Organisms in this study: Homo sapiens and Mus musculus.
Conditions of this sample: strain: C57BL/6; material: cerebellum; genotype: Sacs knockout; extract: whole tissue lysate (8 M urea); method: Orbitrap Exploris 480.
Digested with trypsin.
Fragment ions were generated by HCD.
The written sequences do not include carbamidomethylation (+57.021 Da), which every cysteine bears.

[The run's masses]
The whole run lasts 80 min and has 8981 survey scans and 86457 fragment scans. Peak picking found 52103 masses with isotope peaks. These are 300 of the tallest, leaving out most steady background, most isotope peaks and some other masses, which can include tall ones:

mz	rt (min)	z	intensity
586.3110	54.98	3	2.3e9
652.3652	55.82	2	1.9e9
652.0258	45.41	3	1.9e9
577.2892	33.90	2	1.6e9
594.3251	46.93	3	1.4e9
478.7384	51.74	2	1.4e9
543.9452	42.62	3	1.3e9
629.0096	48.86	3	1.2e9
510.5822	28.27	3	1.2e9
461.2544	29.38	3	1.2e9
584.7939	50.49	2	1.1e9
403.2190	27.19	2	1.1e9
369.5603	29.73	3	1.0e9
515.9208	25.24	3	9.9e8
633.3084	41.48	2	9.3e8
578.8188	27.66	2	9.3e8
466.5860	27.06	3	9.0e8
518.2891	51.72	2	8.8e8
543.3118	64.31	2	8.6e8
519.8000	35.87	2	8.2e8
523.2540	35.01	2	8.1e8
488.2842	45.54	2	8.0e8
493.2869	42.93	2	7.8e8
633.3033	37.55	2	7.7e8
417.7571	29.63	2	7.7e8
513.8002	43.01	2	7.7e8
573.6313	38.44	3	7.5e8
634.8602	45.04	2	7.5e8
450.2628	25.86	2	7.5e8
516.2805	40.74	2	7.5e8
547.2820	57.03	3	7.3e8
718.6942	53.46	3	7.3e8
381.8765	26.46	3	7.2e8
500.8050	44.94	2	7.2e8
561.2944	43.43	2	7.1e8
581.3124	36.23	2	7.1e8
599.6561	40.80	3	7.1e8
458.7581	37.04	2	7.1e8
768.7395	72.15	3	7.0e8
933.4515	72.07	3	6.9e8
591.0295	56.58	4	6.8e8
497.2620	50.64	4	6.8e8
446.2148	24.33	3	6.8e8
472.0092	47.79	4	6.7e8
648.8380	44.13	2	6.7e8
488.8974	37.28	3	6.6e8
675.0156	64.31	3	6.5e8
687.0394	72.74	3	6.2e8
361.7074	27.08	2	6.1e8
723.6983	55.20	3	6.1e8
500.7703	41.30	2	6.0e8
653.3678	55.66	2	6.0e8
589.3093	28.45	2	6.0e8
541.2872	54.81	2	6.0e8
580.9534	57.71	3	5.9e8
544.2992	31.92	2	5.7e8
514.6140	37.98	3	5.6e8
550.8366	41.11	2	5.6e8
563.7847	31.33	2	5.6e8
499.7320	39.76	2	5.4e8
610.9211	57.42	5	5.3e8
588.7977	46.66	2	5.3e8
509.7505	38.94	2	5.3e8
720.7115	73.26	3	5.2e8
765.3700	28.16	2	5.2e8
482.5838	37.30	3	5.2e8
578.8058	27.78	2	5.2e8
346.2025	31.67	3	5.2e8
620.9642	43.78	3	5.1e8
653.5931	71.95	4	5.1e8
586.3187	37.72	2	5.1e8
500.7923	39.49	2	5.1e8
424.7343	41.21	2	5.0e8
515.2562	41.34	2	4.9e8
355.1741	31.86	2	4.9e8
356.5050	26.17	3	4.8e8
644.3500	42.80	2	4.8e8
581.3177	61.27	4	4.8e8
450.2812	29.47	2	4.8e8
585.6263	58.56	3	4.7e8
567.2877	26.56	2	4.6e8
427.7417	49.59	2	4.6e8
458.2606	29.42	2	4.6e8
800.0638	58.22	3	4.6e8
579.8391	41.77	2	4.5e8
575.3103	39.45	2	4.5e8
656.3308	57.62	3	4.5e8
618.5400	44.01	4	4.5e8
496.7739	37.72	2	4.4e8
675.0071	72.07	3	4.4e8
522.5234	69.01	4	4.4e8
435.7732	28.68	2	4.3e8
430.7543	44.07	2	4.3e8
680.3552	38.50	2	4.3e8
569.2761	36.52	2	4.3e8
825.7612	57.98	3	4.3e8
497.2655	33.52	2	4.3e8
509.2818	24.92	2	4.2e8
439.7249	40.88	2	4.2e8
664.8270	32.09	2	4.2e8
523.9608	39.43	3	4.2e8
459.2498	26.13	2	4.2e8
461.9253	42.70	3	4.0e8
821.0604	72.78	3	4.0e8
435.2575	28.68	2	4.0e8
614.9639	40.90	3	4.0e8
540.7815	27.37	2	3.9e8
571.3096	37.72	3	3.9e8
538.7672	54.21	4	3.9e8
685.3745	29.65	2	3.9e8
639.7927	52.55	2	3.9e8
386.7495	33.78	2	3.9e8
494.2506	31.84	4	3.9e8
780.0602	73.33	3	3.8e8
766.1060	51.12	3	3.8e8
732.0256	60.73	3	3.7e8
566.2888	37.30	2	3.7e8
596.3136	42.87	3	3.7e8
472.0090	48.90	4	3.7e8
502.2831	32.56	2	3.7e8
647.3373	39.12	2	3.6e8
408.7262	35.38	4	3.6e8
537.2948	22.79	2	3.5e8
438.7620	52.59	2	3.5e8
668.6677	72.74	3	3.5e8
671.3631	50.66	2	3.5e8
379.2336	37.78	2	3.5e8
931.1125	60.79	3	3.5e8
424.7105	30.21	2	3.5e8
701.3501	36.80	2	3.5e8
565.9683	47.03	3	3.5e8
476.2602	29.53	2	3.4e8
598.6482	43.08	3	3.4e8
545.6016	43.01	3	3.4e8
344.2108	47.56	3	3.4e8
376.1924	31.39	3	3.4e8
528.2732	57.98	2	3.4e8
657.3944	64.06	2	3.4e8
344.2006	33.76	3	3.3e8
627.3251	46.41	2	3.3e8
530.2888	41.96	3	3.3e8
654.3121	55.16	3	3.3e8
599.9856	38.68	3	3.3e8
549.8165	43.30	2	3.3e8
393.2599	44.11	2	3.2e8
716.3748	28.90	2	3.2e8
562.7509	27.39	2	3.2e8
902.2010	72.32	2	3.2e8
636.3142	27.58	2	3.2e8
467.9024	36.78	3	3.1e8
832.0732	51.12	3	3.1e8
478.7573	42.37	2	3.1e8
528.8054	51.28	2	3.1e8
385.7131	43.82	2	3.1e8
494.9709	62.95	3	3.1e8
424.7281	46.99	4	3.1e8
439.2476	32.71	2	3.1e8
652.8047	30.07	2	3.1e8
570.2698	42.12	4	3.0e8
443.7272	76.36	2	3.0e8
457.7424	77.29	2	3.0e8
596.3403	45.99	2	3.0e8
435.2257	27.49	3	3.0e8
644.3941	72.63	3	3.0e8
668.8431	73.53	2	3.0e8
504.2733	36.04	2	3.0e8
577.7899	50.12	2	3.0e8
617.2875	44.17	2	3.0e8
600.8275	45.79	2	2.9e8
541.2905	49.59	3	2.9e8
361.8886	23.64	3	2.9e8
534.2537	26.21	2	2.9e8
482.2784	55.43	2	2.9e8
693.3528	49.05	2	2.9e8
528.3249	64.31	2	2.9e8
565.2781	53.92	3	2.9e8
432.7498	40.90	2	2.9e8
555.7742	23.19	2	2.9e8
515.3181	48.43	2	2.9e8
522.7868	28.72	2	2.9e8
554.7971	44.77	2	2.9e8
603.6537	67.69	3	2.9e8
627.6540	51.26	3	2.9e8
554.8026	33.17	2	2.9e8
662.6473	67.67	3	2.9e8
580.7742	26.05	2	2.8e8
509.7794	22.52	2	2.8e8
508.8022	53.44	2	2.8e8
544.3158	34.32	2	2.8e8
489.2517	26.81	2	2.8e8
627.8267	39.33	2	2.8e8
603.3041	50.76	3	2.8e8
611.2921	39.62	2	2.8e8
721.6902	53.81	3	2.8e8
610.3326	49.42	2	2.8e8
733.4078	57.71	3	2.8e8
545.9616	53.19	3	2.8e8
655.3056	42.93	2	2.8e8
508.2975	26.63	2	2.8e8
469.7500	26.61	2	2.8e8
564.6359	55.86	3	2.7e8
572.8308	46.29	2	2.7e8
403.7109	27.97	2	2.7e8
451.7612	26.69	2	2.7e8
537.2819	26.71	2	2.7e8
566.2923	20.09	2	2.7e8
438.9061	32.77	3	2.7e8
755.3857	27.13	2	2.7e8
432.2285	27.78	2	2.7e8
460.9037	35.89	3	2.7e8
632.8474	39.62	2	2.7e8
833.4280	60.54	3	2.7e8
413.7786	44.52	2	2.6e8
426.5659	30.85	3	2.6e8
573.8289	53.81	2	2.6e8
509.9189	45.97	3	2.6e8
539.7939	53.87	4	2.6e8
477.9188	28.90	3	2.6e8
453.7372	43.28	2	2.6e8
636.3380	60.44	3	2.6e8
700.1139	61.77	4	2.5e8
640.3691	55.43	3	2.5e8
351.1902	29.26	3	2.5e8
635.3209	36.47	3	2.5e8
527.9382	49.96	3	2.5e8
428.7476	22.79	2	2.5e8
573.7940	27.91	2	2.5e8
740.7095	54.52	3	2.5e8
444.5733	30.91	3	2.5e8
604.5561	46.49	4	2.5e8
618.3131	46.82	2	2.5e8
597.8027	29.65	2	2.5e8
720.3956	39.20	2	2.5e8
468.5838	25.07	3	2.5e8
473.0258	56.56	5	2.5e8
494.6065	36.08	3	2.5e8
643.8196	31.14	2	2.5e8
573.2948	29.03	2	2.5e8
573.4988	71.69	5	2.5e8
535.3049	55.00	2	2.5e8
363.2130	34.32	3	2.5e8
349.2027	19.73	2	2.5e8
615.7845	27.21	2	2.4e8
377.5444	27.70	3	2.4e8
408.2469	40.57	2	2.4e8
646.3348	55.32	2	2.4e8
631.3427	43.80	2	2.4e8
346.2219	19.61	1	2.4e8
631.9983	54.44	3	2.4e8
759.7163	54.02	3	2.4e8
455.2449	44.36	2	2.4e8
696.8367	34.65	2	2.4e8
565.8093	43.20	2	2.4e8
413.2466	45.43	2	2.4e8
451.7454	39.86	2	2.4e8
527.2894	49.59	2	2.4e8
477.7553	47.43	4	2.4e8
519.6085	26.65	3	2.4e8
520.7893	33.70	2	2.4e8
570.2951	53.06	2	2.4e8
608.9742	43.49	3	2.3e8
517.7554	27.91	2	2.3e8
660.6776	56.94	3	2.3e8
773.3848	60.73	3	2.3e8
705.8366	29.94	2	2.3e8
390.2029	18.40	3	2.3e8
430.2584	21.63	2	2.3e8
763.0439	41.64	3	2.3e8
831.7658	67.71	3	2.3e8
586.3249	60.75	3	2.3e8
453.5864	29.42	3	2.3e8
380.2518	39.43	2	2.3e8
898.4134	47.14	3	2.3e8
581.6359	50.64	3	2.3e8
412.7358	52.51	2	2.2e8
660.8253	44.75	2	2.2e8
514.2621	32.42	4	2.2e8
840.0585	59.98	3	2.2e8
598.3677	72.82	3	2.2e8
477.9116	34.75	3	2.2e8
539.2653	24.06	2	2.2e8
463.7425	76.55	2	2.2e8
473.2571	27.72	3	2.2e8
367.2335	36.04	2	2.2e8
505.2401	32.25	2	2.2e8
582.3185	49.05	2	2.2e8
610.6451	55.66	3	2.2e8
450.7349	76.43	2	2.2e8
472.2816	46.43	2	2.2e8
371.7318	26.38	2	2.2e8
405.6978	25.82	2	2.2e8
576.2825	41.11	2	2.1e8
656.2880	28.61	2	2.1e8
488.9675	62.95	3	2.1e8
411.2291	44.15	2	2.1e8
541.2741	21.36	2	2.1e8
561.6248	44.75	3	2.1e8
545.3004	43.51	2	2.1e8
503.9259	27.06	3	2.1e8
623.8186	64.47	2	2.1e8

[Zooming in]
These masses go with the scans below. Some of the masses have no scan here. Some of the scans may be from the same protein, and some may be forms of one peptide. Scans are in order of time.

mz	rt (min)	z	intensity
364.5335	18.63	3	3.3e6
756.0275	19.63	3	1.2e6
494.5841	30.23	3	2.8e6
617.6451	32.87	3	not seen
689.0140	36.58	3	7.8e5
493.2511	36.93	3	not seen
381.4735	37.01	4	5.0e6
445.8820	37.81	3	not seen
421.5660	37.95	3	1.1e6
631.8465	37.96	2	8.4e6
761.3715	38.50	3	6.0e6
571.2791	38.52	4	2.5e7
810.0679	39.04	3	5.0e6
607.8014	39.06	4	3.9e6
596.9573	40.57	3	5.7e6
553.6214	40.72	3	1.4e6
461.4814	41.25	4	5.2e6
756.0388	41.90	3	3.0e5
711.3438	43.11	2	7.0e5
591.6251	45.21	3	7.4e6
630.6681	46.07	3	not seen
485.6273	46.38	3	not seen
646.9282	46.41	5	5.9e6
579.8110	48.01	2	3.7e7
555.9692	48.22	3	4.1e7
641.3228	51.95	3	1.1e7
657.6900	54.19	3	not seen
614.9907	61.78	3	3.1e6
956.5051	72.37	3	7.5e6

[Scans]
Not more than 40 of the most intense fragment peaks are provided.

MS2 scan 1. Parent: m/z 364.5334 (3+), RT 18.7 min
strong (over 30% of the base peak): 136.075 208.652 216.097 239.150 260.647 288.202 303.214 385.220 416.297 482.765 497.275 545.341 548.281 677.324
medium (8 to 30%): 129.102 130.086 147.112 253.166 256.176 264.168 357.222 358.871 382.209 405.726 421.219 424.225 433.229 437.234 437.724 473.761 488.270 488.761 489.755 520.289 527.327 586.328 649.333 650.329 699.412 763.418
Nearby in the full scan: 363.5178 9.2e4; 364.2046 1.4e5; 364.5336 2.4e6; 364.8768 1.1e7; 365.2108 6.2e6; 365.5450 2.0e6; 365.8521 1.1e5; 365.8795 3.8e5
Proposed peptide: ISQLEM[Oxidation]ARK, probability 99%
From: Moesin (Msn, P26041)
Peak labels:
* 147.112 = y1
* 303.214 = y2
* 650.329 = y5
* 763.418 = y6
* 382.209 = y6(2+)
* 489.755 = y8(2+)
* 129.102 = y1-H2O
* 130.086 = y1-NH3
* 357.222 = y3-NH3
* 586.328 = y5-CH4SO
* 699.412 = y6-CH4SO
* 437.234 = y7-H2O(2+)
* 437.724 = y7-NH3(2+)

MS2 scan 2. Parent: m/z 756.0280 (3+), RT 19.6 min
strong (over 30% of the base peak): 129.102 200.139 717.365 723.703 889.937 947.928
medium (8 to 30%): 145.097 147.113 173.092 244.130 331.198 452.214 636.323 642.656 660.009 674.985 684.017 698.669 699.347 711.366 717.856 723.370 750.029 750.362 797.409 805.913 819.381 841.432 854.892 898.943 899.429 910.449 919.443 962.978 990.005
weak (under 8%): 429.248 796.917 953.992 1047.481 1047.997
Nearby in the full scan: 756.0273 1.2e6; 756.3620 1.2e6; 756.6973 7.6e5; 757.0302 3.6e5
Proposed peptide: TAAKGEATAERPGEAAVASS[Phospho]PSK, probability 60% or TAAKGEATAERPGEAAVAS[Phospho]SPSK, probability 20%
From: Myristoylated alanine-rich C-kinase substrate (Marcks, P26645)
Peak labels (first sequence):
* 147.113 = y1
* 331.198 = y3
* 819.381 = y16(2+)
* 854.892 = y17(2+)
* 947.928 = y19(2+)
* 674.985 = y20(3+)
* 1047.481 = y21(2+)
* 698.669 = y21(3+)
* 173.092 = b2
* 244.130 = b3
* 429.248 = b5
* 805.913 = b17(2+)
* 841.432 = b18(2+)
* 129.102 = y1-H2O
* 898.943 = y19-H3PO4(2+)
* 962.978 = y20-H3PO4(2+)
* 796.917 = b17-H2O(2+)
* 797.409 = b17-NH3(2+)
* 919.443 = b20-H3PO4(2+)
* 145.097 = a2
* 723.370 = precursor-H3PO4(3+)
* 750.029 = precursor-H2O(3+)
* 750.362 = precursor-NH3(3+)
* 723.703 = precursor-H3PO4(3+) M+1

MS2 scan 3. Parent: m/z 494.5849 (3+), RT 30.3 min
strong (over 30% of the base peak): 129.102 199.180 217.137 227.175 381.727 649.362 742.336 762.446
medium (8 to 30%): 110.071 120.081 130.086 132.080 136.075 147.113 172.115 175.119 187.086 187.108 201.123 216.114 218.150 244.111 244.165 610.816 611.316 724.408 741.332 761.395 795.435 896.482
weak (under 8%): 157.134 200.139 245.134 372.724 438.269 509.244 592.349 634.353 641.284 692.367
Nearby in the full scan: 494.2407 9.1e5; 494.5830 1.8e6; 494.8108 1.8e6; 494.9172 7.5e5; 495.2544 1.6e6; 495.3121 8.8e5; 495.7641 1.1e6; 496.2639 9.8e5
Proposed peptide: GWQDVTATNAYKK, probability 99%
From: Tumor protein D52 (Tpd52, Q62393)
Peak labels:
* 147.113 = y1
* 438.269 = y3
* 724.408 = y6
* 795.435 = y7
* 896.482 = y8
* 244.111 = b2
* 129.102 = y1-H2O
* 130.086 = y1-NH3
* 610.816 = y11-H2O(2+)
* 611.316 = y11-NH3(2+)
* 216.114 = a2
* 136.075 = imm(Y)

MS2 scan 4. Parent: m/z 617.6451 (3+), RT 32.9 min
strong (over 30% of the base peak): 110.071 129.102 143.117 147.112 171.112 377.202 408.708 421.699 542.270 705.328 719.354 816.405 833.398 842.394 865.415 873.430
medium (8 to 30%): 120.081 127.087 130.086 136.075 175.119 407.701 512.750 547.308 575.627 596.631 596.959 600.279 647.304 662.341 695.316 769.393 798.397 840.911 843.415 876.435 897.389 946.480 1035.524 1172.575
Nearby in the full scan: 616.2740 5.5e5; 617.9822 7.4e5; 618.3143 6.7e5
Proposed peptide: VALGNHSADLGPGDAVTEK, probability 99%
From: Lysosomal-trafficking regulator (Lyst, P97412)
Peak labels:
* 147.112 = y1
* 377.202 = y3
* 547.308 = y5
* 719.354 = y7
* 816.405 = y8
* 408.708 = y8(2+)
* 873.430 = y9
* 1172.575 = y12
* 840.911 = y17(2+)
* 876.435 = y18(2+)
* 171.112 = b2
* 865.415 = b9
* 1035.524 = b11
* 129.102 = y1-H2O
* 130.086 = y1-NH3
* 798.397 = y8-H2O
* 542.270 = y11-H2O(2+)
* 143.117 = a2
* 110.071 = imm(H)

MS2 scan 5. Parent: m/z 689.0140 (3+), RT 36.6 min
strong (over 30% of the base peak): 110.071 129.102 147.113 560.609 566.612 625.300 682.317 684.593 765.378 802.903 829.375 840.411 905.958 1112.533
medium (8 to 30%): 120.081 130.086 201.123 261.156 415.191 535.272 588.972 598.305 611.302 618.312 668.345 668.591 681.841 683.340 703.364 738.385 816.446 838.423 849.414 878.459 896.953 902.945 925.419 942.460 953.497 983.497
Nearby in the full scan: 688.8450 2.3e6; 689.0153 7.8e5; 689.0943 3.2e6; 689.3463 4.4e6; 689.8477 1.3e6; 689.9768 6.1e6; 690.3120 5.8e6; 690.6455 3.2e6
Proposed peptide: LGLRNDNAEEHLLEAENK, probability 99%
From: B-cell receptor-associated protein 29 (Bcap29, Q61334)
Peak labels:
* 147.113 = y1
* 261.156 = y2
* 703.364 = y6
* 816.446 = y7
* 953.497 = y8
* 983.497 = b9
* 1112.533 = b10
* 625.300 = b11(2+)
* 681.841 = b12(2+)
* 738.385 = b13(2+)
* 802.903 = b14(2+)
* 838.423 = b15(2+)
* 902.945 = b16(2+)
* 129.102 = y1-H2O
* 130.086 = y1-NH3
* 683.340 = precursor-NH3(3+)
* 110.071 = imm(H)

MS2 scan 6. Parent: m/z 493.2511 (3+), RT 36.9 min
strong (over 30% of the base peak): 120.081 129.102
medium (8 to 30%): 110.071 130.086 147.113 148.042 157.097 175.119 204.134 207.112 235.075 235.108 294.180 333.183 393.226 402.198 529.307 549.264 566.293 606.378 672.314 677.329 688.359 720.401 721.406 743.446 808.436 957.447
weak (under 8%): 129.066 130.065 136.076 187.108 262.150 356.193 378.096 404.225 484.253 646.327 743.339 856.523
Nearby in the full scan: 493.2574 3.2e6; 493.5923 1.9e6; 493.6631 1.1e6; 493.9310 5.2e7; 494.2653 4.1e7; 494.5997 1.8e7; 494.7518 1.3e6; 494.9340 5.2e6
Proposed peptide: GVSFKDVAGMHEAK as its M+2 isotope, probability 90%
From: Mitochondrial inner membrane m-AAA protease component paraplegin (SPG7, Q9UQ90, Homo sapiens)
Peak labels:
* 147.113 = y1
* 484.253 = y4
* 672.314 = y6
* 957.447 = y9
* 157.097 = b2
* 130.086 = y1-NH3
* 129.102 = a2
* 129.066 = internal AG
* 187.108 = internal VS
* 207.112 = internal SF-CO
* 235.108 = internal SF
* 110.071 = imm(H)
* 120.081 = imm(F)

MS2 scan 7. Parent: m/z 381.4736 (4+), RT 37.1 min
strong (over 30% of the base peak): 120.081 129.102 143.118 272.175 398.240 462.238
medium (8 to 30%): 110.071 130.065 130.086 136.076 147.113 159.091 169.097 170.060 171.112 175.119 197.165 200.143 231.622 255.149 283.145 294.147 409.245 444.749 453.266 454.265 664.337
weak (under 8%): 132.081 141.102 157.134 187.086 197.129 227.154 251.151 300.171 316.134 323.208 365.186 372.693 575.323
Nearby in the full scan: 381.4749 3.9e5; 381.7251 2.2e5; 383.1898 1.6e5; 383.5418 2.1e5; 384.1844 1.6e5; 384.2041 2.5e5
Proposed peptide: KIGILHENFQT[Dehydrated]LK, probability 35%
From: Cytoplasmic dynein 1 light intermediate chain 1 (Dync1li1, Q8R1Q8), if the peptide is right
Peak labels:
* 147.113 = y1
* 453.266 = b8(2+)
* 129.102 = y1-H2O
* 130.086 = y1-NH3
* 454.265 = y4-NH3
* 141.102 = b3-H2O(2+)
* 323.208 = b6-NH3(2+)
* 444.749 = b8-NH3(2+)
* 110.071 = imm(H)
* 120.081 = imm(F)

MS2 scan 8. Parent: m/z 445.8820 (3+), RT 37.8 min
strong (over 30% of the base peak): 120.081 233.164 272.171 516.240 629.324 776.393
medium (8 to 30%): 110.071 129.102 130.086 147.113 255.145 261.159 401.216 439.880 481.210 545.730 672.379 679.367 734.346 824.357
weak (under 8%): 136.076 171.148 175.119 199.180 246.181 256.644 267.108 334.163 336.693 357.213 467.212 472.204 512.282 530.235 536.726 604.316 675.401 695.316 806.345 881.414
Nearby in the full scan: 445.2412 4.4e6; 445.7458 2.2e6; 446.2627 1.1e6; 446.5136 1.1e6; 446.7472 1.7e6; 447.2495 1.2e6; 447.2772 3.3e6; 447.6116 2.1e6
Proposed peptide: EDRFFEHEVK, probability 99%
From: V-type proton ATPase subunit d 1 (Atp6v0d1, P51863)
Peak labels:
* 147.113 = y1
* 246.181 = y2
* 512.282 = y4
* 256.644 = y4(2+)
* 695.316 = b5
* 824.357 = b6
* 481.210 = b7(2+)
* 545.730 = b8(2+)
* 129.102 = y1-H2O
* 130.086 = y1-NH3
* 357.213 = y3-H2O
* 530.235 = b4-H2O
* 806.345 = b6-H2O
* 472.204 = b7-H2O(2+)
* 536.726 = b8-H2O(2+)
* 439.880 = precursor-H2O(3+)
* 110.071 = imm(H)
* 120.081 = imm(F)

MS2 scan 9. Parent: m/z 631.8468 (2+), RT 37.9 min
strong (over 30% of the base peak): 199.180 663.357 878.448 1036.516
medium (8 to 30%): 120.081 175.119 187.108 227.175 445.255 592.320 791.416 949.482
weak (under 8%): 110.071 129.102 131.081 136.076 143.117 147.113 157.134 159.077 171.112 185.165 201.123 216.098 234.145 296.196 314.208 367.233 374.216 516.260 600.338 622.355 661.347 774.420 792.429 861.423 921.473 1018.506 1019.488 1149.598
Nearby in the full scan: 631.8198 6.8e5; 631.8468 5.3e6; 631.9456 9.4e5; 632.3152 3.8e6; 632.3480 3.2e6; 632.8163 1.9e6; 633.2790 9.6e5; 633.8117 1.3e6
Proposed peptide: LLSASQAFAAQR, probability 99%
From: 1-acyl-sn-glycerol-3-phosphate acyltransferase epsilon (Agpat5, Q9D1E8)
Peak labels:
* 175.119 = y1
* 374.216 = y3
* 445.255 = y4
* 592.320 = y5
* 663.357 = y6
* 791.416 = y7
* 878.448 = y8
* 949.482 = y9
* 1036.516 = y10
* 1149.598 = y11
* 227.175 = b2
* 314.208 = b3
* 600.338 = b6
* 861.423 = y8-NH3
* 1018.506 = y10-H2O
* 1019.488 = y10-NH3
* 296.196 = b3-H2O
* 367.233 = b4-H2O
* 199.180 = a2
* 131.081 = internal SA-CO
* 159.077 = internal SA
* 201.123 = internal LS
* 216.098 = internal SQ
* 120.081 = imm(F)

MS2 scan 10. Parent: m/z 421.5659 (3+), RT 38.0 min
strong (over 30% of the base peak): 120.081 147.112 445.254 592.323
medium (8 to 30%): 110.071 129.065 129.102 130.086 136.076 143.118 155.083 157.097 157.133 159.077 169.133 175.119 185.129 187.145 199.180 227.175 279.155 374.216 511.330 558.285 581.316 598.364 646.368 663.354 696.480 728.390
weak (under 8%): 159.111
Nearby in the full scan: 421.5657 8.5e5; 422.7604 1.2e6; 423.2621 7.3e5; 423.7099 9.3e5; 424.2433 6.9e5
The same neutral mass as scan 9, in a different charge state and at about the same time. Shared peaks include that scan's b2, y1, y3, y4, y5 and y6.
Proposed peptide: LLSASQAFAAQR, probability 99%
From: 1-acyl-sn-glycerol-3-phosphate acyltransferase epsilon (Agpat5, Q9D1E8)
Peak labels:
* 175.119 = y1
* 374.216 = y3
* 445.254 = y4
* 592.323 = y5
* 663.354 = y6
* 227.175 = b2
* 199.180 = a2
* 159.077 = internal SA
* 120.081 = imm(F)

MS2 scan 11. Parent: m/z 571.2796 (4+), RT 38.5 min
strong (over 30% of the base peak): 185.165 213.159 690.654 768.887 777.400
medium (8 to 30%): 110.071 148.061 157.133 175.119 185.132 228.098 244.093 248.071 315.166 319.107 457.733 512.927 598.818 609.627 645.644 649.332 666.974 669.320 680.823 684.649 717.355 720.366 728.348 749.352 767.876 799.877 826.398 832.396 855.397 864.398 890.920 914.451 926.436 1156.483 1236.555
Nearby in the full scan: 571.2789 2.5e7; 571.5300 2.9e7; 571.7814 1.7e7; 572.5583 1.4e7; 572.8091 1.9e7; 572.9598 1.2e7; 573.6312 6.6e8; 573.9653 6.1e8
Proposed peptide: VLAGDVETHAEM[Oxidation]VHGAFQAQR, probability 99%
From: Adenylyl cyclase-associated protein 2 (Cap2, Q9CYT6)
Peak labels:
* 175.119 = y1
* 777.400 = y7
* 914.451 = y8
* 457.733 = y8(2+)
* 680.823 = y12(2+)
* 749.352 = y13(2+)
* 799.877 = y14(2+)
* 864.398 = y15(2+)
* 609.627 = y16(3+)
* 666.974 = y18(3+)
* 690.654 = y19(3+)
* 728.348 = y20(3+)
* 213.159 = b2
* 890.920 = b17(2+)
* 717.355 = y13-CH4SO(2+)
* 767.876 = y14-CH4SO(2+)
* 832.396 = y15-CH4SO(2+)
* 855.397 = y15-H2O(2+)
* 185.165 = a2
* 244.093 = internal AGD
* 110.071 = imm(H)

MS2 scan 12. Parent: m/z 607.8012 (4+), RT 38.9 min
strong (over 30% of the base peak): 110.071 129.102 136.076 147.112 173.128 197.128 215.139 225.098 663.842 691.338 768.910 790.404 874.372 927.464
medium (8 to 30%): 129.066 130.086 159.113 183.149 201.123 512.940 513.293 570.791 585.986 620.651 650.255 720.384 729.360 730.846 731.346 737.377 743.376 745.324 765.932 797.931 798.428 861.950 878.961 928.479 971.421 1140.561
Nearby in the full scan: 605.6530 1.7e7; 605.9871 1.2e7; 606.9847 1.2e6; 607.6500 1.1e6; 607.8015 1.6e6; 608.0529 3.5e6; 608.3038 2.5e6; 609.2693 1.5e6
Proposed peptide: EIYYHGEPISVNVHVTNNTNK, probability 99%
From: Beta-arrestin-1 (Arrb1, Q8BWG8)
Peak labels:
* 147.112 = y1
* 691.338 = y6
* 790.404 = y7
* 927.464 = y8
* 570.791 = y10(2+)
* 663.842 = y12(2+)
* 720.384 = y13(2+)
* 768.910 = y14(2+)
* 512.940 = y14(3+)
* 861.950 = y16(2+)
* 620.651 = y17(3+)
* 729.360 = y19(3+)
* 129.102 = y1-H2O
* 130.086 = y1-NH3
* 745.324 = b6-H2O
* 874.372 = b7-H2O
* 971.421 = b8-H2O
* 215.139 = a2
* 173.128 = internal IS-CO
* 201.123 = internal IS
* 110.071 = imm(H)
* 136.076 = imm(Y)

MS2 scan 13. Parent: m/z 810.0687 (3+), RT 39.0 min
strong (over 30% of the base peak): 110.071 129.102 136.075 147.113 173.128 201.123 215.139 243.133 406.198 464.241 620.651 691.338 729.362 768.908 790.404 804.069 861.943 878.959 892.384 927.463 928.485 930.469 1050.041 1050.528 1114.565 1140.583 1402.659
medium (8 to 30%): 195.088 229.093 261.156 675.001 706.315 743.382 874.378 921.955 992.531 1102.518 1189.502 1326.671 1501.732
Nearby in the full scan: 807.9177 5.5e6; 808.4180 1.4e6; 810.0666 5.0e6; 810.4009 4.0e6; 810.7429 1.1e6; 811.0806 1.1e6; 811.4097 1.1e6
The same neutral mass as scan 12, at another charge and at about the same time. The peaks in common include that scan's y1, y6, y7, y8, y14(2+), y16(2+) and y19(3+).
Proposed peptide: EIYYHGEPISVNVHVTNNTNK, probability 99%
From: Beta-arrestin-1 (Arrb1, Q8BWG8)
Peak labels:
* 147.113 = y1
* 261.156 = y2
* 691.338 = y6
* 790.404 = y7
* 927.463 = y8
* 464.241 = y8(2+)
* 1140.583 = y10
* 1326.671 = y12
* 768.908 = y14(2+)
* 861.943 = y16(2+)
* 930.469 = y17(2+)
* 675.001 = y18(3+)
* 729.362 = y19(3+)
* 243.133 = b2
* 406.198 = b3
* 706.315 = b5
* 892.384 = b7
* 1102.518 = b9
* 1402.659 = b12
* 1501.732 = b13
* 129.102 = y1-H2O
* 921.955 = y17-NH3(2+)
* 874.378 = b7-H2O
* 215.139 = a2
* 804.069 = precursor-H2O(3+)
* 173.128 = internal IS-CO
* 195.088 = internal HG
* 201.123 = internal IS
* 229.093 = internal NN
* 110.071 = imm(H)
* 136.075 = imm(Y)

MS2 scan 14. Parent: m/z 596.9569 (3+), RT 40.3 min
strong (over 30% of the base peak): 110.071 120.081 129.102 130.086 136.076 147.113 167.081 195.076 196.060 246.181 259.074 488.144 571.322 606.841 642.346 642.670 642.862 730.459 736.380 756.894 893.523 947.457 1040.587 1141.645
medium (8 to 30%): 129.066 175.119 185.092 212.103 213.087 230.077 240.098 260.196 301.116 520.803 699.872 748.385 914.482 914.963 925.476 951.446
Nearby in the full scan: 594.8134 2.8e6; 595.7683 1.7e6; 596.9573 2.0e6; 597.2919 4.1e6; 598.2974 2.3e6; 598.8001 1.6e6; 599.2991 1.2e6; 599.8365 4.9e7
Proposed peptide: EM[Oxidation]NDAATFYTNRVLK, probability 99%
From: Adenylyl cyclase-associated protein 2 (Cap2, Q9CYT6)
Peak labels:
* 147.113 = y1
* 260.196 = y2
* 730.459 = y6
* 893.523 = y7
* 1040.587 = y8
* 520.803 = y8(2+)
* 1141.645 = y9
* 571.322 = y9(2+)
* 606.841 = y10(2+)
* 699.872 = y12(2+)
* 756.894 = y13(2+)
* 129.102 = y1-H2O
* 130.086 = y1-NH3
* 748.385 = y13-NH3(2+)
* 213.087 = b2-CH4SO
* 259.074 = b2-H2O
* 488.144 = b4-H2O
* 230.077 = internal ND
* 301.116 = internal NDA
* 120.081 = imm(F)
* 136.076 = imm(Y)

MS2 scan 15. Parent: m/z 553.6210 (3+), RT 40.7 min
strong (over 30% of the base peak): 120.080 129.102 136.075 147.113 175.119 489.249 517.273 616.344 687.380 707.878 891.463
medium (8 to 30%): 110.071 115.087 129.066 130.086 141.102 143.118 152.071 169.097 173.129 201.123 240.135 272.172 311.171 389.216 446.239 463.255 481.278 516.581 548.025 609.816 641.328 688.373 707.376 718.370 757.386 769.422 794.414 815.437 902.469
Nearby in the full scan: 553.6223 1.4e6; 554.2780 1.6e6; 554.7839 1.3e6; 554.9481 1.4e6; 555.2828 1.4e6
Proposed peptide: APAAIGP[Oxidation]YSQAVQVDR, probability 75%
From: 2-iminobutanoate/2-iminopropanoate deaminase (Rida, P52760), if the peptide is right
Peak labels:
* 175.119 = y1
* 389.216 = y3
* 517.273 = y4
* 616.344 = y5
* 687.380 = y6
* 815.437 = y7
* 902.469 = y8
* 794.414 = y15(2+)
* 169.097 = b2
* 240.135 = b3
* 311.171 = b4
* 481.278 = b6
* 757.386 = b8
* 141.102 = a2
* 136.075 = imm(Y)

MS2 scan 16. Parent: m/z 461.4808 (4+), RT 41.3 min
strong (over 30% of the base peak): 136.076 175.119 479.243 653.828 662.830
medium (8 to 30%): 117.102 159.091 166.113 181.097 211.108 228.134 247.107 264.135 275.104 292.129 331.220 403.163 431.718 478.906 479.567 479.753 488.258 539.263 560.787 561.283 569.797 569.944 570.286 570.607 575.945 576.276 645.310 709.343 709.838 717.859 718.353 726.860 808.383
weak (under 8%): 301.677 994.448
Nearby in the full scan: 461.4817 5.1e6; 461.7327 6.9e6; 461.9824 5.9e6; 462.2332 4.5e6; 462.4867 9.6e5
Proposed peptide: VQYQWYLMERDRR, probability 99%
From: NADH dehydrogenase [ubiquinone] 1 alpha subcomplex subunit 1 (Ndufa1, O35683)
Peak labels:
* 175.119 = y1
* 331.220 = y2
* 166.113 = y2(2+)
* 301.677 = y4(2+)
* 431.718 = y6(2+)
* 488.258 = y7(2+)
* 569.797 = y8(2+)
* 662.830 = y9(2+)
* 726.860 = y10(2+)
* 539.263 = y11(3+)
* 228.134 = b2
* 560.787 = y8-H2O(2+)
* 561.283 = y8-NH3(2+)
* 653.828 = y9-H2O(2+)
* 717.859 = y10-H2O(2+)
* 718.353 = y10-NH3(2+)
* 211.108 = b2-NH3
* 264.135 = internal QY-CO
* 292.129 = internal QY
* 136.076 = imm(Y)
* 159.091 = imm(W)

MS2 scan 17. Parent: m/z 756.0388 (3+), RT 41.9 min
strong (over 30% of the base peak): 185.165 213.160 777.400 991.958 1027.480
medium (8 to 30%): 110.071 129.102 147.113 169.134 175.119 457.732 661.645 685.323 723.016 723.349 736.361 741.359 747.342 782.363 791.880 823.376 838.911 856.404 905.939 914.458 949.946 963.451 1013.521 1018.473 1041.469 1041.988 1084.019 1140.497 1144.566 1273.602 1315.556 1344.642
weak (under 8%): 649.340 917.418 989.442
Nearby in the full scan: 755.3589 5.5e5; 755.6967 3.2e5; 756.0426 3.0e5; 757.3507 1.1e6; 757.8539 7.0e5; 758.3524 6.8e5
Against scan 11, the neutral mass is about 15.99 Da lighter. Recurring here: scan 11's b2, y1, y7, y8 and y8(2+). Shifted by that mass, divided by the ion's charge: that scan's y13(2+) to 741.359, y14(2+) to 791.880, y15(2+) to 856.404, y18(3+) to 661.645, y19(3+) to 685.323.
Proposed peptide: VLAGDVETHAEMVHGAFQAQR, probability 99%
From: Adenylyl cyclase-associated protein 2 (Cap2, Q9CYT6)
Peak labels:
* 175.119 = y1
* 649.340 = y5
* 777.400 = y7
* 914.458 = y8
* 457.732 = y8(2+)
* 1013.521 = y9
* 1144.566 = y10
* 1273.602 = y11
* 1344.642 = y12
* 741.359 = y13(2+)
* 791.880 = y14(2+)
* 856.404 = y15(2+)
* 905.939 = y16(2+)
* 963.451 = y17(2+)
* 991.958 = y18(2+)
* 661.645 = y18(3+)
* 1027.480 = y19(2+)
* 685.323 = y19(3+)
* 1084.019 = y20(2+)
* 723.016 = y20(3+)
* 213.160 = b2
* 1018.473 = y19-H2O(2+)
* 736.361 = b14-H2O(2+)
* 185.165 = a2
* 110.071 = imm(H)
* 723.349 = y20(3+) M+1

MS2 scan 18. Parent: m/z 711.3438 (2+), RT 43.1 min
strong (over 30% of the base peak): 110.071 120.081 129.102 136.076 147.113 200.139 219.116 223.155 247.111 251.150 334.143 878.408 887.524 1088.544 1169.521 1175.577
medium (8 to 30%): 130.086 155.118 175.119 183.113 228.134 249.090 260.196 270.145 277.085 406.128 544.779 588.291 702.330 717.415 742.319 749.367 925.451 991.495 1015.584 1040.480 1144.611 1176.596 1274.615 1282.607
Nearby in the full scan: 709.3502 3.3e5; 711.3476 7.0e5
Proposed peptide: M[Oxidation]VSPIESAEDLSK, probability 98%
From: Glutamate receptor 2 (Gria2, P23819)
Peak labels:
* 147.113 = y1
* 749.367 = y7
* 878.408 = y8
* 991.495 = y9
* 1088.544 = y10
* 544.779 = y10(2+)
* 1175.577 = y11
* 588.291 = y11(2+)
* 247.111 = b2
* 334.143 = b3
* 129.102 = y1-H2O
* 130.086 = y1-NH3
* 183.113 = b2-CH4SO
* 270.145 = b3-CH4SO
* 219.116 = a2

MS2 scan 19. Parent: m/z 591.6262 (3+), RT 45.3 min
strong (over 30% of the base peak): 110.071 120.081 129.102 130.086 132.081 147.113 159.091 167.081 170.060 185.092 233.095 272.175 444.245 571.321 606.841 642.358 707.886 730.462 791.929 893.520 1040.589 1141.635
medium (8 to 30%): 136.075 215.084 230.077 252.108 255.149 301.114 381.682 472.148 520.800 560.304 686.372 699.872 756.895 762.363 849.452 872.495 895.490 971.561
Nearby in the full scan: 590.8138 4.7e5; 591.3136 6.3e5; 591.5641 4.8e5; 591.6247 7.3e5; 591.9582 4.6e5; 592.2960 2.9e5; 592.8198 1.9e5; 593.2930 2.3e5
Against scan 14, the neutral mass is about 15.99 Da lighter. The peaks in common include scan 14's y7, y8, y8(2+), y9, y9(2+), y10(2+), y12(2+) and y13(2+).
Proposed peptide: EMNDAATFYTNRVLK, probability 99%
From: Adenylyl cyclase-associated protein 2 (Cap2, Q9CYT6)
Peak labels:
* 147.113 = y1
* 730.462 = y6
* 893.520 = y7
* 1040.589 = y8
* 520.800 = y8(2+)
* 1141.635 = y9
* 571.321 = y9(2+)
* 606.841 = y10(2+)
* 642.358 = y11(2+)
* 699.872 = y12(2+)
* 756.895 = y13(2+)
* 129.102 = y1-H2O
* 130.086 = y1-NH3
* 472.148 = b4-H2O
* 233.095 = a2
* 301.114 = internal NDA
* 120.081 = imm(F)
* 136.075 = imm(Y)

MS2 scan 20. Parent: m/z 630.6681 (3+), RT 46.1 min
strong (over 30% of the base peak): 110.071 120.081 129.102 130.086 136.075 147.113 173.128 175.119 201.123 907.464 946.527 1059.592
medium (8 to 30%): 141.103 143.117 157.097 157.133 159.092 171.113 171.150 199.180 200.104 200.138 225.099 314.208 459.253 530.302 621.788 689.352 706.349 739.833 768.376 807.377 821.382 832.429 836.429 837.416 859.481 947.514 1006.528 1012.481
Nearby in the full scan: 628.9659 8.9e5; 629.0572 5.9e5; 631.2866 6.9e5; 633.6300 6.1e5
Proposed peptide: INKPGNM[Oxidation]IVAFSNLAER, probability 90%
From: Ubiquitin conjugation factor E4 A (Ube4a, E9Q735)
Peak labels:
* 175.119 = y1
* 689.352 = y6
* 836.429 = y7
* 907.464 = y8
* 1006.528 = y9
* 200.138 = a2
* 120.081 = imm(F)

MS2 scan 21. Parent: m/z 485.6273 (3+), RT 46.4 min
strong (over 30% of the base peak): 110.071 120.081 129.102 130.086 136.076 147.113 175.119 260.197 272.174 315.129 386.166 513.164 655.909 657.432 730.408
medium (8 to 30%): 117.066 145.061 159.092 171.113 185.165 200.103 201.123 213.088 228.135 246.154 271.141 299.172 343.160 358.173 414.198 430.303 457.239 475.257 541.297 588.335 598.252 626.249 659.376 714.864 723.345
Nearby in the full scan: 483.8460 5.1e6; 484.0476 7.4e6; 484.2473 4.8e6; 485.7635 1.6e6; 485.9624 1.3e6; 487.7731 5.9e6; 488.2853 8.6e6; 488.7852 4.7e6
Proposed peptide: GSSLRTPVNLAVLK, probability 90%
From: a variant or close relative of Glutamate receptor 2 (Gria2, P23819)
Peak labels:
* 147.113 = y1
* 260.197 = y2
* 430.303 = y4
* 657.432 = y6
* 655.909 = y12(2+)
* 145.061 = b2
* 129.102 = y1-H2O
* 130.086 = y1-NH3
* 117.066 = a2
* 299.172 = internal NLA
Probable co-eluting peptide: YSDM[Oxidation]IVAAIQAEK (3+, m/z 485.58): b4 513.164, y5 588.335, b5 626.249, y6 659.376, y7 730.408

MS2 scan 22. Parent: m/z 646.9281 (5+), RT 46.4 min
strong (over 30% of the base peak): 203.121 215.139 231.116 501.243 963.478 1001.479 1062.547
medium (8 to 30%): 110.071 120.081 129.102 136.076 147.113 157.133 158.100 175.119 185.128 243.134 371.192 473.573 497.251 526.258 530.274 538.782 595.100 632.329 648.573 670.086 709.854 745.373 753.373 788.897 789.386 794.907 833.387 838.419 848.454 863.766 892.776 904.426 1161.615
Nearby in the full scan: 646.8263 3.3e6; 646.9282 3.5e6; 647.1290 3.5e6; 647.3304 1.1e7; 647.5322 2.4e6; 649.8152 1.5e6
Proposed peptide: LEQALSPEVLELRNESGGHAVPAGSETHFR, probability 90%
From: BolA-like protein 1 (Bola1, Q9D8S9)
Peak labels:
* 175.119 = y1
* 833.387 = y7
* 904.426 = y8
* 1001.479 = y9
* 501.243 = y9(2+)
* 863.766 = y24(3+)
* 892.776 = y25(3+)
* 243.134 = b2
* 371.192 = b3
* 215.139 = a2
* 110.071 = imm(H)
* 120.081 = imm(F)

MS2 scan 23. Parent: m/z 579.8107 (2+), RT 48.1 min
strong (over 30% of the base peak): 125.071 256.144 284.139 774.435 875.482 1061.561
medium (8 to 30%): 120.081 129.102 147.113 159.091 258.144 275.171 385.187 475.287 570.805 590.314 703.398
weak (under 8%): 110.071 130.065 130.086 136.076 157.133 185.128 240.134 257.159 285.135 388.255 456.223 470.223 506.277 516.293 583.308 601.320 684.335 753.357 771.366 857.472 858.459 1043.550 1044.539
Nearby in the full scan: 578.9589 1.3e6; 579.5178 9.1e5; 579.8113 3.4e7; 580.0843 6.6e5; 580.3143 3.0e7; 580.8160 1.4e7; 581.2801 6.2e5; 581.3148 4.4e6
Proposed peptide: PWTALDSLQK, probability 99%
From: Cytoplasmic dynein 1 light intermediate chain 1 (Dync1li1, Q8R1Q8)
Peak labels:
* 147.113 = y1
* 275.171 = y2
* 388.255 = y3
* 475.287 = y4
* 590.314 = y5
* 703.398 = y6
* 774.435 = y7
* 875.482 = y8
* 1061.561 = y9
* 284.139 = b2
* 385.187 = b3
* 456.223 = b4
* 684.335 = b6
* 771.366 = b7
* 129.102 = y1-H2O
* 130.086 = y1-NH3
* 257.159 = y2-H2O
* 258.144 = y2-NH3
* 857.472 = y8-H2O
* 858.459 = y8-NH3
* 1043.550 = y9-H2O
* 1044.539 = y9-NH3
* 753.357 = b7-H2O
* 256.144 = a2
* 570.805 = precursor-H2O(2+)
* 157.133 = internal AL-CO
* 185.128 = internal AL
* 159.091 = imm(W)

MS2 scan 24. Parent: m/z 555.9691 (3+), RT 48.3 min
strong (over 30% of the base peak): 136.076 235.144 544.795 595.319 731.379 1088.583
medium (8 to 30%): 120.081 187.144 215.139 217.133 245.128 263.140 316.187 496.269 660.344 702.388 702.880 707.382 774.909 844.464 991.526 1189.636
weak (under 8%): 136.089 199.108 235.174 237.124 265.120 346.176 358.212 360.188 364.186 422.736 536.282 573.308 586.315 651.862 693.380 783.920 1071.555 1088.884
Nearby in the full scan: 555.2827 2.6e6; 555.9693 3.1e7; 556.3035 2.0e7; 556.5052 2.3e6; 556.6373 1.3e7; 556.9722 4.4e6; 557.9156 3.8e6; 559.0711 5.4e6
Proposed peptide: VYTLTPFLANNREK, probability 99%
From: Beta-arrestin-1 (Arrb1, Q8BWG8)
Peak labels:
* 660.344 = y5
* 731.379 = y6
* 844.464 = y7
* 422.736 = y7(2+)
* 991.526 = y8
* 496.269 = y8(2+)
* 1088.583 = y9
* 544.795 = y9(2+)
* 1189.636 = y10
* 595.319 = y10(2+)
* 651.862 = y11(2+)
* 702.388 = y12(2+)
* 783.920 = y13(2+)
* 263.140 = b2
* 364.186 = b3
* 1071.555 = y9-NH3
* 536.282 = y9-NH3(2+)
* 586.315 = y10-H2O(2+)
* 693.380 = y12-H2O(2+)
* 774.909 = y13-H2O(2+)
* 245.128 = b2-H2O
* 346.176 = b3-H2O
* 235.144 = a2
* 187.144 = internal TL-CO
* 199.108 = internal TP
* 215.139 = internal TL
* 237.124 = internal YT-CO
* 265.120 = internal YT
* 316.187 = internal TLT
* 358.212 = internal PFL
* 120.081 = imm(F)
* 136.076 = imm(Y)

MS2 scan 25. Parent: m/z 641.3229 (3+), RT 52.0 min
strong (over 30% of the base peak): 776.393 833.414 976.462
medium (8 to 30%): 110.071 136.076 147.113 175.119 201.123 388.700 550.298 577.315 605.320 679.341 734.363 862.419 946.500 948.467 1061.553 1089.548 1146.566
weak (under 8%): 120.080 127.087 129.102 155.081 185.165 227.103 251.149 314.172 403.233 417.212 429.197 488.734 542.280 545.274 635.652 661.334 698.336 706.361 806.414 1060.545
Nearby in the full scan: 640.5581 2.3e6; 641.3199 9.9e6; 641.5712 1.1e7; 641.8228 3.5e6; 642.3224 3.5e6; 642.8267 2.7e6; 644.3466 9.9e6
Proposed peptide: YRWVEQNLGPEFVER, probability 99%
From: 5'(3')-deoxyribonucleotidase, cytosolic type (Nt5c, Q9JM14)
Peak labels:
* 175.119 = y1
* 403.233 = y3
* 550.298 = y4
* 679.341 = y5
* 776.393 = y6
* 388.700 = y6(2+)
* 833.414 = y7
* 417.212 = y7(2+)
* 946.500 = y8
* 1060.545 = y9
* 605.320 = b4
* 734.363 = b5
* 862.419 = b6
* 976.462 = b7
* 488.734 = b7(2+)
* 1089.548 = b8
* 545.274 = b8(2+)
* 1146.566 = b9
* 661.334 = y5-H2O
* 948.467 = a7
* 1061.553 = a8
* 635.652 = precursor-NH3(3+)
* 127.087 = internal GP-CO
* 155.081 = internal GP
* 227.103 = internal PE
* 120.080 = imm(F)
* 136.076 = imm(Y)

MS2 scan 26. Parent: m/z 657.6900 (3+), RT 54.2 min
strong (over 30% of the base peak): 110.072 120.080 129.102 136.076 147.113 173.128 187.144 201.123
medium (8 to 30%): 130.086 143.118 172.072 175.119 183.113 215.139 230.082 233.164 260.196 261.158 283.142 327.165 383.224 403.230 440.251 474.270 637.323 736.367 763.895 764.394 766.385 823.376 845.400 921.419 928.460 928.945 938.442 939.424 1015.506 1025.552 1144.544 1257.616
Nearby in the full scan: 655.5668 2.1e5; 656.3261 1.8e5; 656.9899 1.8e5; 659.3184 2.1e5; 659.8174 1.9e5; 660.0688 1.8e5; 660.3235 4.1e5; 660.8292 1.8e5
Proposed peptide: TVVVTTILESPYVM[Oxidation]M[Oxidation]KK, probability 90%
From: Glutamate receptor 2 (Gria2, P23819)
Peak labels:
* 147.113 = y1
* 928.460 = y7
* 1015.506 = y8
* 1144.544 = y9
* 1257.616 = y10
* 736.367 = y12(2+)
* 201.123 = b2
* 129.102 = y1-H2O
* 130.086 = y1-NH3
* 183.113 = b2-H2O
* 173.128 = a2
* 136.076 = imm(Y)

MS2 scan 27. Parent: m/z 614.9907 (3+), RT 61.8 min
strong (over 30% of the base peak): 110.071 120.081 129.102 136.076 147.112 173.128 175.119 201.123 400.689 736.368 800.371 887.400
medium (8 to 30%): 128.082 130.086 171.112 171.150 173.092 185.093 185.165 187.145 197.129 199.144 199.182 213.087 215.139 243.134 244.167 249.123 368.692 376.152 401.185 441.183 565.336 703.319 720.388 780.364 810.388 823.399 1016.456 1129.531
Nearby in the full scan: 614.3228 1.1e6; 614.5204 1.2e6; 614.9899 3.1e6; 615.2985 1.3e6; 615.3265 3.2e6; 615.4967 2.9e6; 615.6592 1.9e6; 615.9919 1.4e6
Compared with scan 26, this peptide measures about 128.10 Da lighter. Shared peaks include that scan's b2 and y1. Moved by the same mass: that scan's y7 to 800.371 (y6 here), y8 to 887.400 (y7 here), y9 to 1016.456 (y8 here), y10 to 1129.531 (y9 here).
Proposed peptide: TVVVTTILESPYVM[Oxidation]M[Oxidation]K, probability 99%
From: Glutamate receptor 2 (Gria2, P23819)
Peak labels:
* 147.112 = y1
* 441.183 = y3
* 703.319 = y5
* 800.371 = y6
* 400.689 = y6(2+)
* 887.400 = y7
* 1016.456 = y8
* 1129.531 = y9
* 201.123 = b2
* 129.102 = y1-H2O
* 130.086 = y1-NH3
* 736.368 = y6-CH4SO
* 368.692 = y6-CH4SO(2+)
* 823.399 = y7-CH4SO
* 173.128 = a2
* 171.150 = internal VV-CO
* 185.093 = internal SP
* 187.145 = internal TI-CO
* 197.129 = internal TI-H2O
* 199.144 = internal VV
* 215.139 = internal TI
* 243.134 = internal LE
* 136.076 = imm(Y)

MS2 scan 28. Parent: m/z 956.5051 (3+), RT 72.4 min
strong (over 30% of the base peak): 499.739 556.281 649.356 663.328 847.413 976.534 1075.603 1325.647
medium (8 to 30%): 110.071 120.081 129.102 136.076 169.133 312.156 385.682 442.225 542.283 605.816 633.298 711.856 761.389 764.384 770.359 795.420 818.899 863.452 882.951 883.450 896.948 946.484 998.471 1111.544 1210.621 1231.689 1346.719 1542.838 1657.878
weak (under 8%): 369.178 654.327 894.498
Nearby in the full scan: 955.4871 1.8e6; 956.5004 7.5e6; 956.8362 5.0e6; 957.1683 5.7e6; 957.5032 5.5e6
Proposed peptide: RDFVDHIDLVDPVDGVVLVDPEYLK, probability 90%
From: Beta-arrestin-1 (Arrb1, Q8BWG8)
Peak labels:
* 649.356 = y5
* 764.384 = y6
* 863.452 = y7
* 976.534 = y8
* 1075.603 = y9
* 1231.689 = y11
* 1346.719 = y12
* 1542.838 = y14
* 1657.878 = y15
* 633.298 = b5
* 770.359 = b6
* 385.682 = b6(2+)
* 883.450 = b7
* 442.225 = b7(2+)
* 998.471 = b8
* 499.739 = b8(2+)
* 1111.544 = b9
* 556.281 = b9(2+)
* 1210.621 = b10
* 605.816 = b10(2+)
* 1325.647 = b11
* 663.328 = b11(2+)
* 711.856 = b12(2+)
* 761.389 = b13(2+)
* 818.899 = b14(2+)
* 847.413 = b15(2+)
* 896.948 = b16(2+)
* 946.484 = b17(2+)
* 129.102 = y1-H2O
* 654.327 = b11-H2O(2+)
* 312.156 = internal VDP
* 369.178 = internal PVDG
* 110.071 = imm(H)
* 120.081 = imm(F)
* 136.076 = imm(Y)

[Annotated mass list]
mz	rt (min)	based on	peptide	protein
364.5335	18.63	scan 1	ISQLEM[Oxidation]ARK	Msn
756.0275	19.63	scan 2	TAAKGEATAERPGEAAVASS[Phospho]PSK (site uncertain)	Marcks
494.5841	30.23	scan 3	GWQDVTATNAYKK	Tpd52
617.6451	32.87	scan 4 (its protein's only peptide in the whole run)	VALGNHSADLGPGDAVTEK	Lyst (rests on one peptide)
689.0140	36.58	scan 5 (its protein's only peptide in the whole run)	LGLRNDNAEEHLLEAENK	Bcap29 (rests on one peptide)
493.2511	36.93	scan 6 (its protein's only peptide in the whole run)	GVSFKDVAGMHEAK as its M+2 isotope	SPG7 (rests on one peptide)
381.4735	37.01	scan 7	KIGILHENFQT[Dehydrated]LK (only a guess)	Dync1li1, if the peptide is right
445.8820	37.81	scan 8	EDRFFEHEVK	Atp6v0d1
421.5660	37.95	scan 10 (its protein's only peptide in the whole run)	LLSASQAFAAQR	Agpat5 (rests on one peptide)
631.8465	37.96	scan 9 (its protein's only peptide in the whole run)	LLSASQAFAAQR	Agpat5 (rests on one peptide)
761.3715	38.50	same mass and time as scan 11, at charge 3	VLAGDVETHAEM[Oxidation]VHGAFQAQR	Cap2
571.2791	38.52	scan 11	VLAGDVETHAEM[Oxidation]VHGAFQAQR	Cap2
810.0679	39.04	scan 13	EIYYHGEPISVNVHVTNNTNK	Arrb1
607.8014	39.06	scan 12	EIYYHGEPISVNVHVTNNTNK	Arrb1
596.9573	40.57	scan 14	EM[Oxidation]NDAATFYTNRVLK	Cap2
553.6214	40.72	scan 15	APAAIGP[Oxidation]YSQAVQVDR (uncertain)	Rida, if the peptide is right
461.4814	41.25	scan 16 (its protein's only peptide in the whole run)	VQYQWYLMERDRR	Ndufa1 (rests on one peptide)
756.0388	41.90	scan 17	VLAGDVETHAEMVHGAFQAQR	Cap2
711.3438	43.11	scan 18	M[Oxidation]VSPIESAEDLSK	Gria2
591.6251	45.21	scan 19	EMNDAATFYTNRVLK	Cap2
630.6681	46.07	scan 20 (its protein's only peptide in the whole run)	INKPGNM[Oxidation]IVAFSNLAER	Ube4a (rests on one peptide)
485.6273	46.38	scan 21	GSSLRTPVNLAVLK	a variant or close relative of Gria2
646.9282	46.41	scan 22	LEQALSPEVLELRNESGGHAVPAGSETHFR	Bola1
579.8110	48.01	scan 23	PWTALDSLQK	Dync1li1
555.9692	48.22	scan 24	VYTLTPFLANNREK	Arrb1
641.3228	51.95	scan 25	YRWVEQNLGPEFVER	Nt5c
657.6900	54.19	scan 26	TVVVTTILESPYVM[Oxidation]M[Oxidation]KK	Gria2
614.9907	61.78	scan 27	TVVVTTILESPYVM[Oxidation]M[Oxidation]K	Gria2
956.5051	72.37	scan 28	RDFVDHIDLVDPVDGVVLVDPEYLK	Arrb1

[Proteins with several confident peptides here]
- Scans 11, 14, 17 and 19: 2 peptides of Adenylyl cyclase-associated protein 2 (Cap2, Q9CYT6). These scans cover residues 66-86 and 158-172 of its 476 residues.
- Scans 12, 13, 24 and 28: 3 peptides of Beta-arrestin-1 (Arrb1, Q8BWG8). These scans cover residues 25-49, 206-226 and 271-284 of its 418 residues.
- Scans 18, 21, 26 and 27: 4 peptides of Glutamate receptor 2 (Gria2, P23819) or of its close relatives.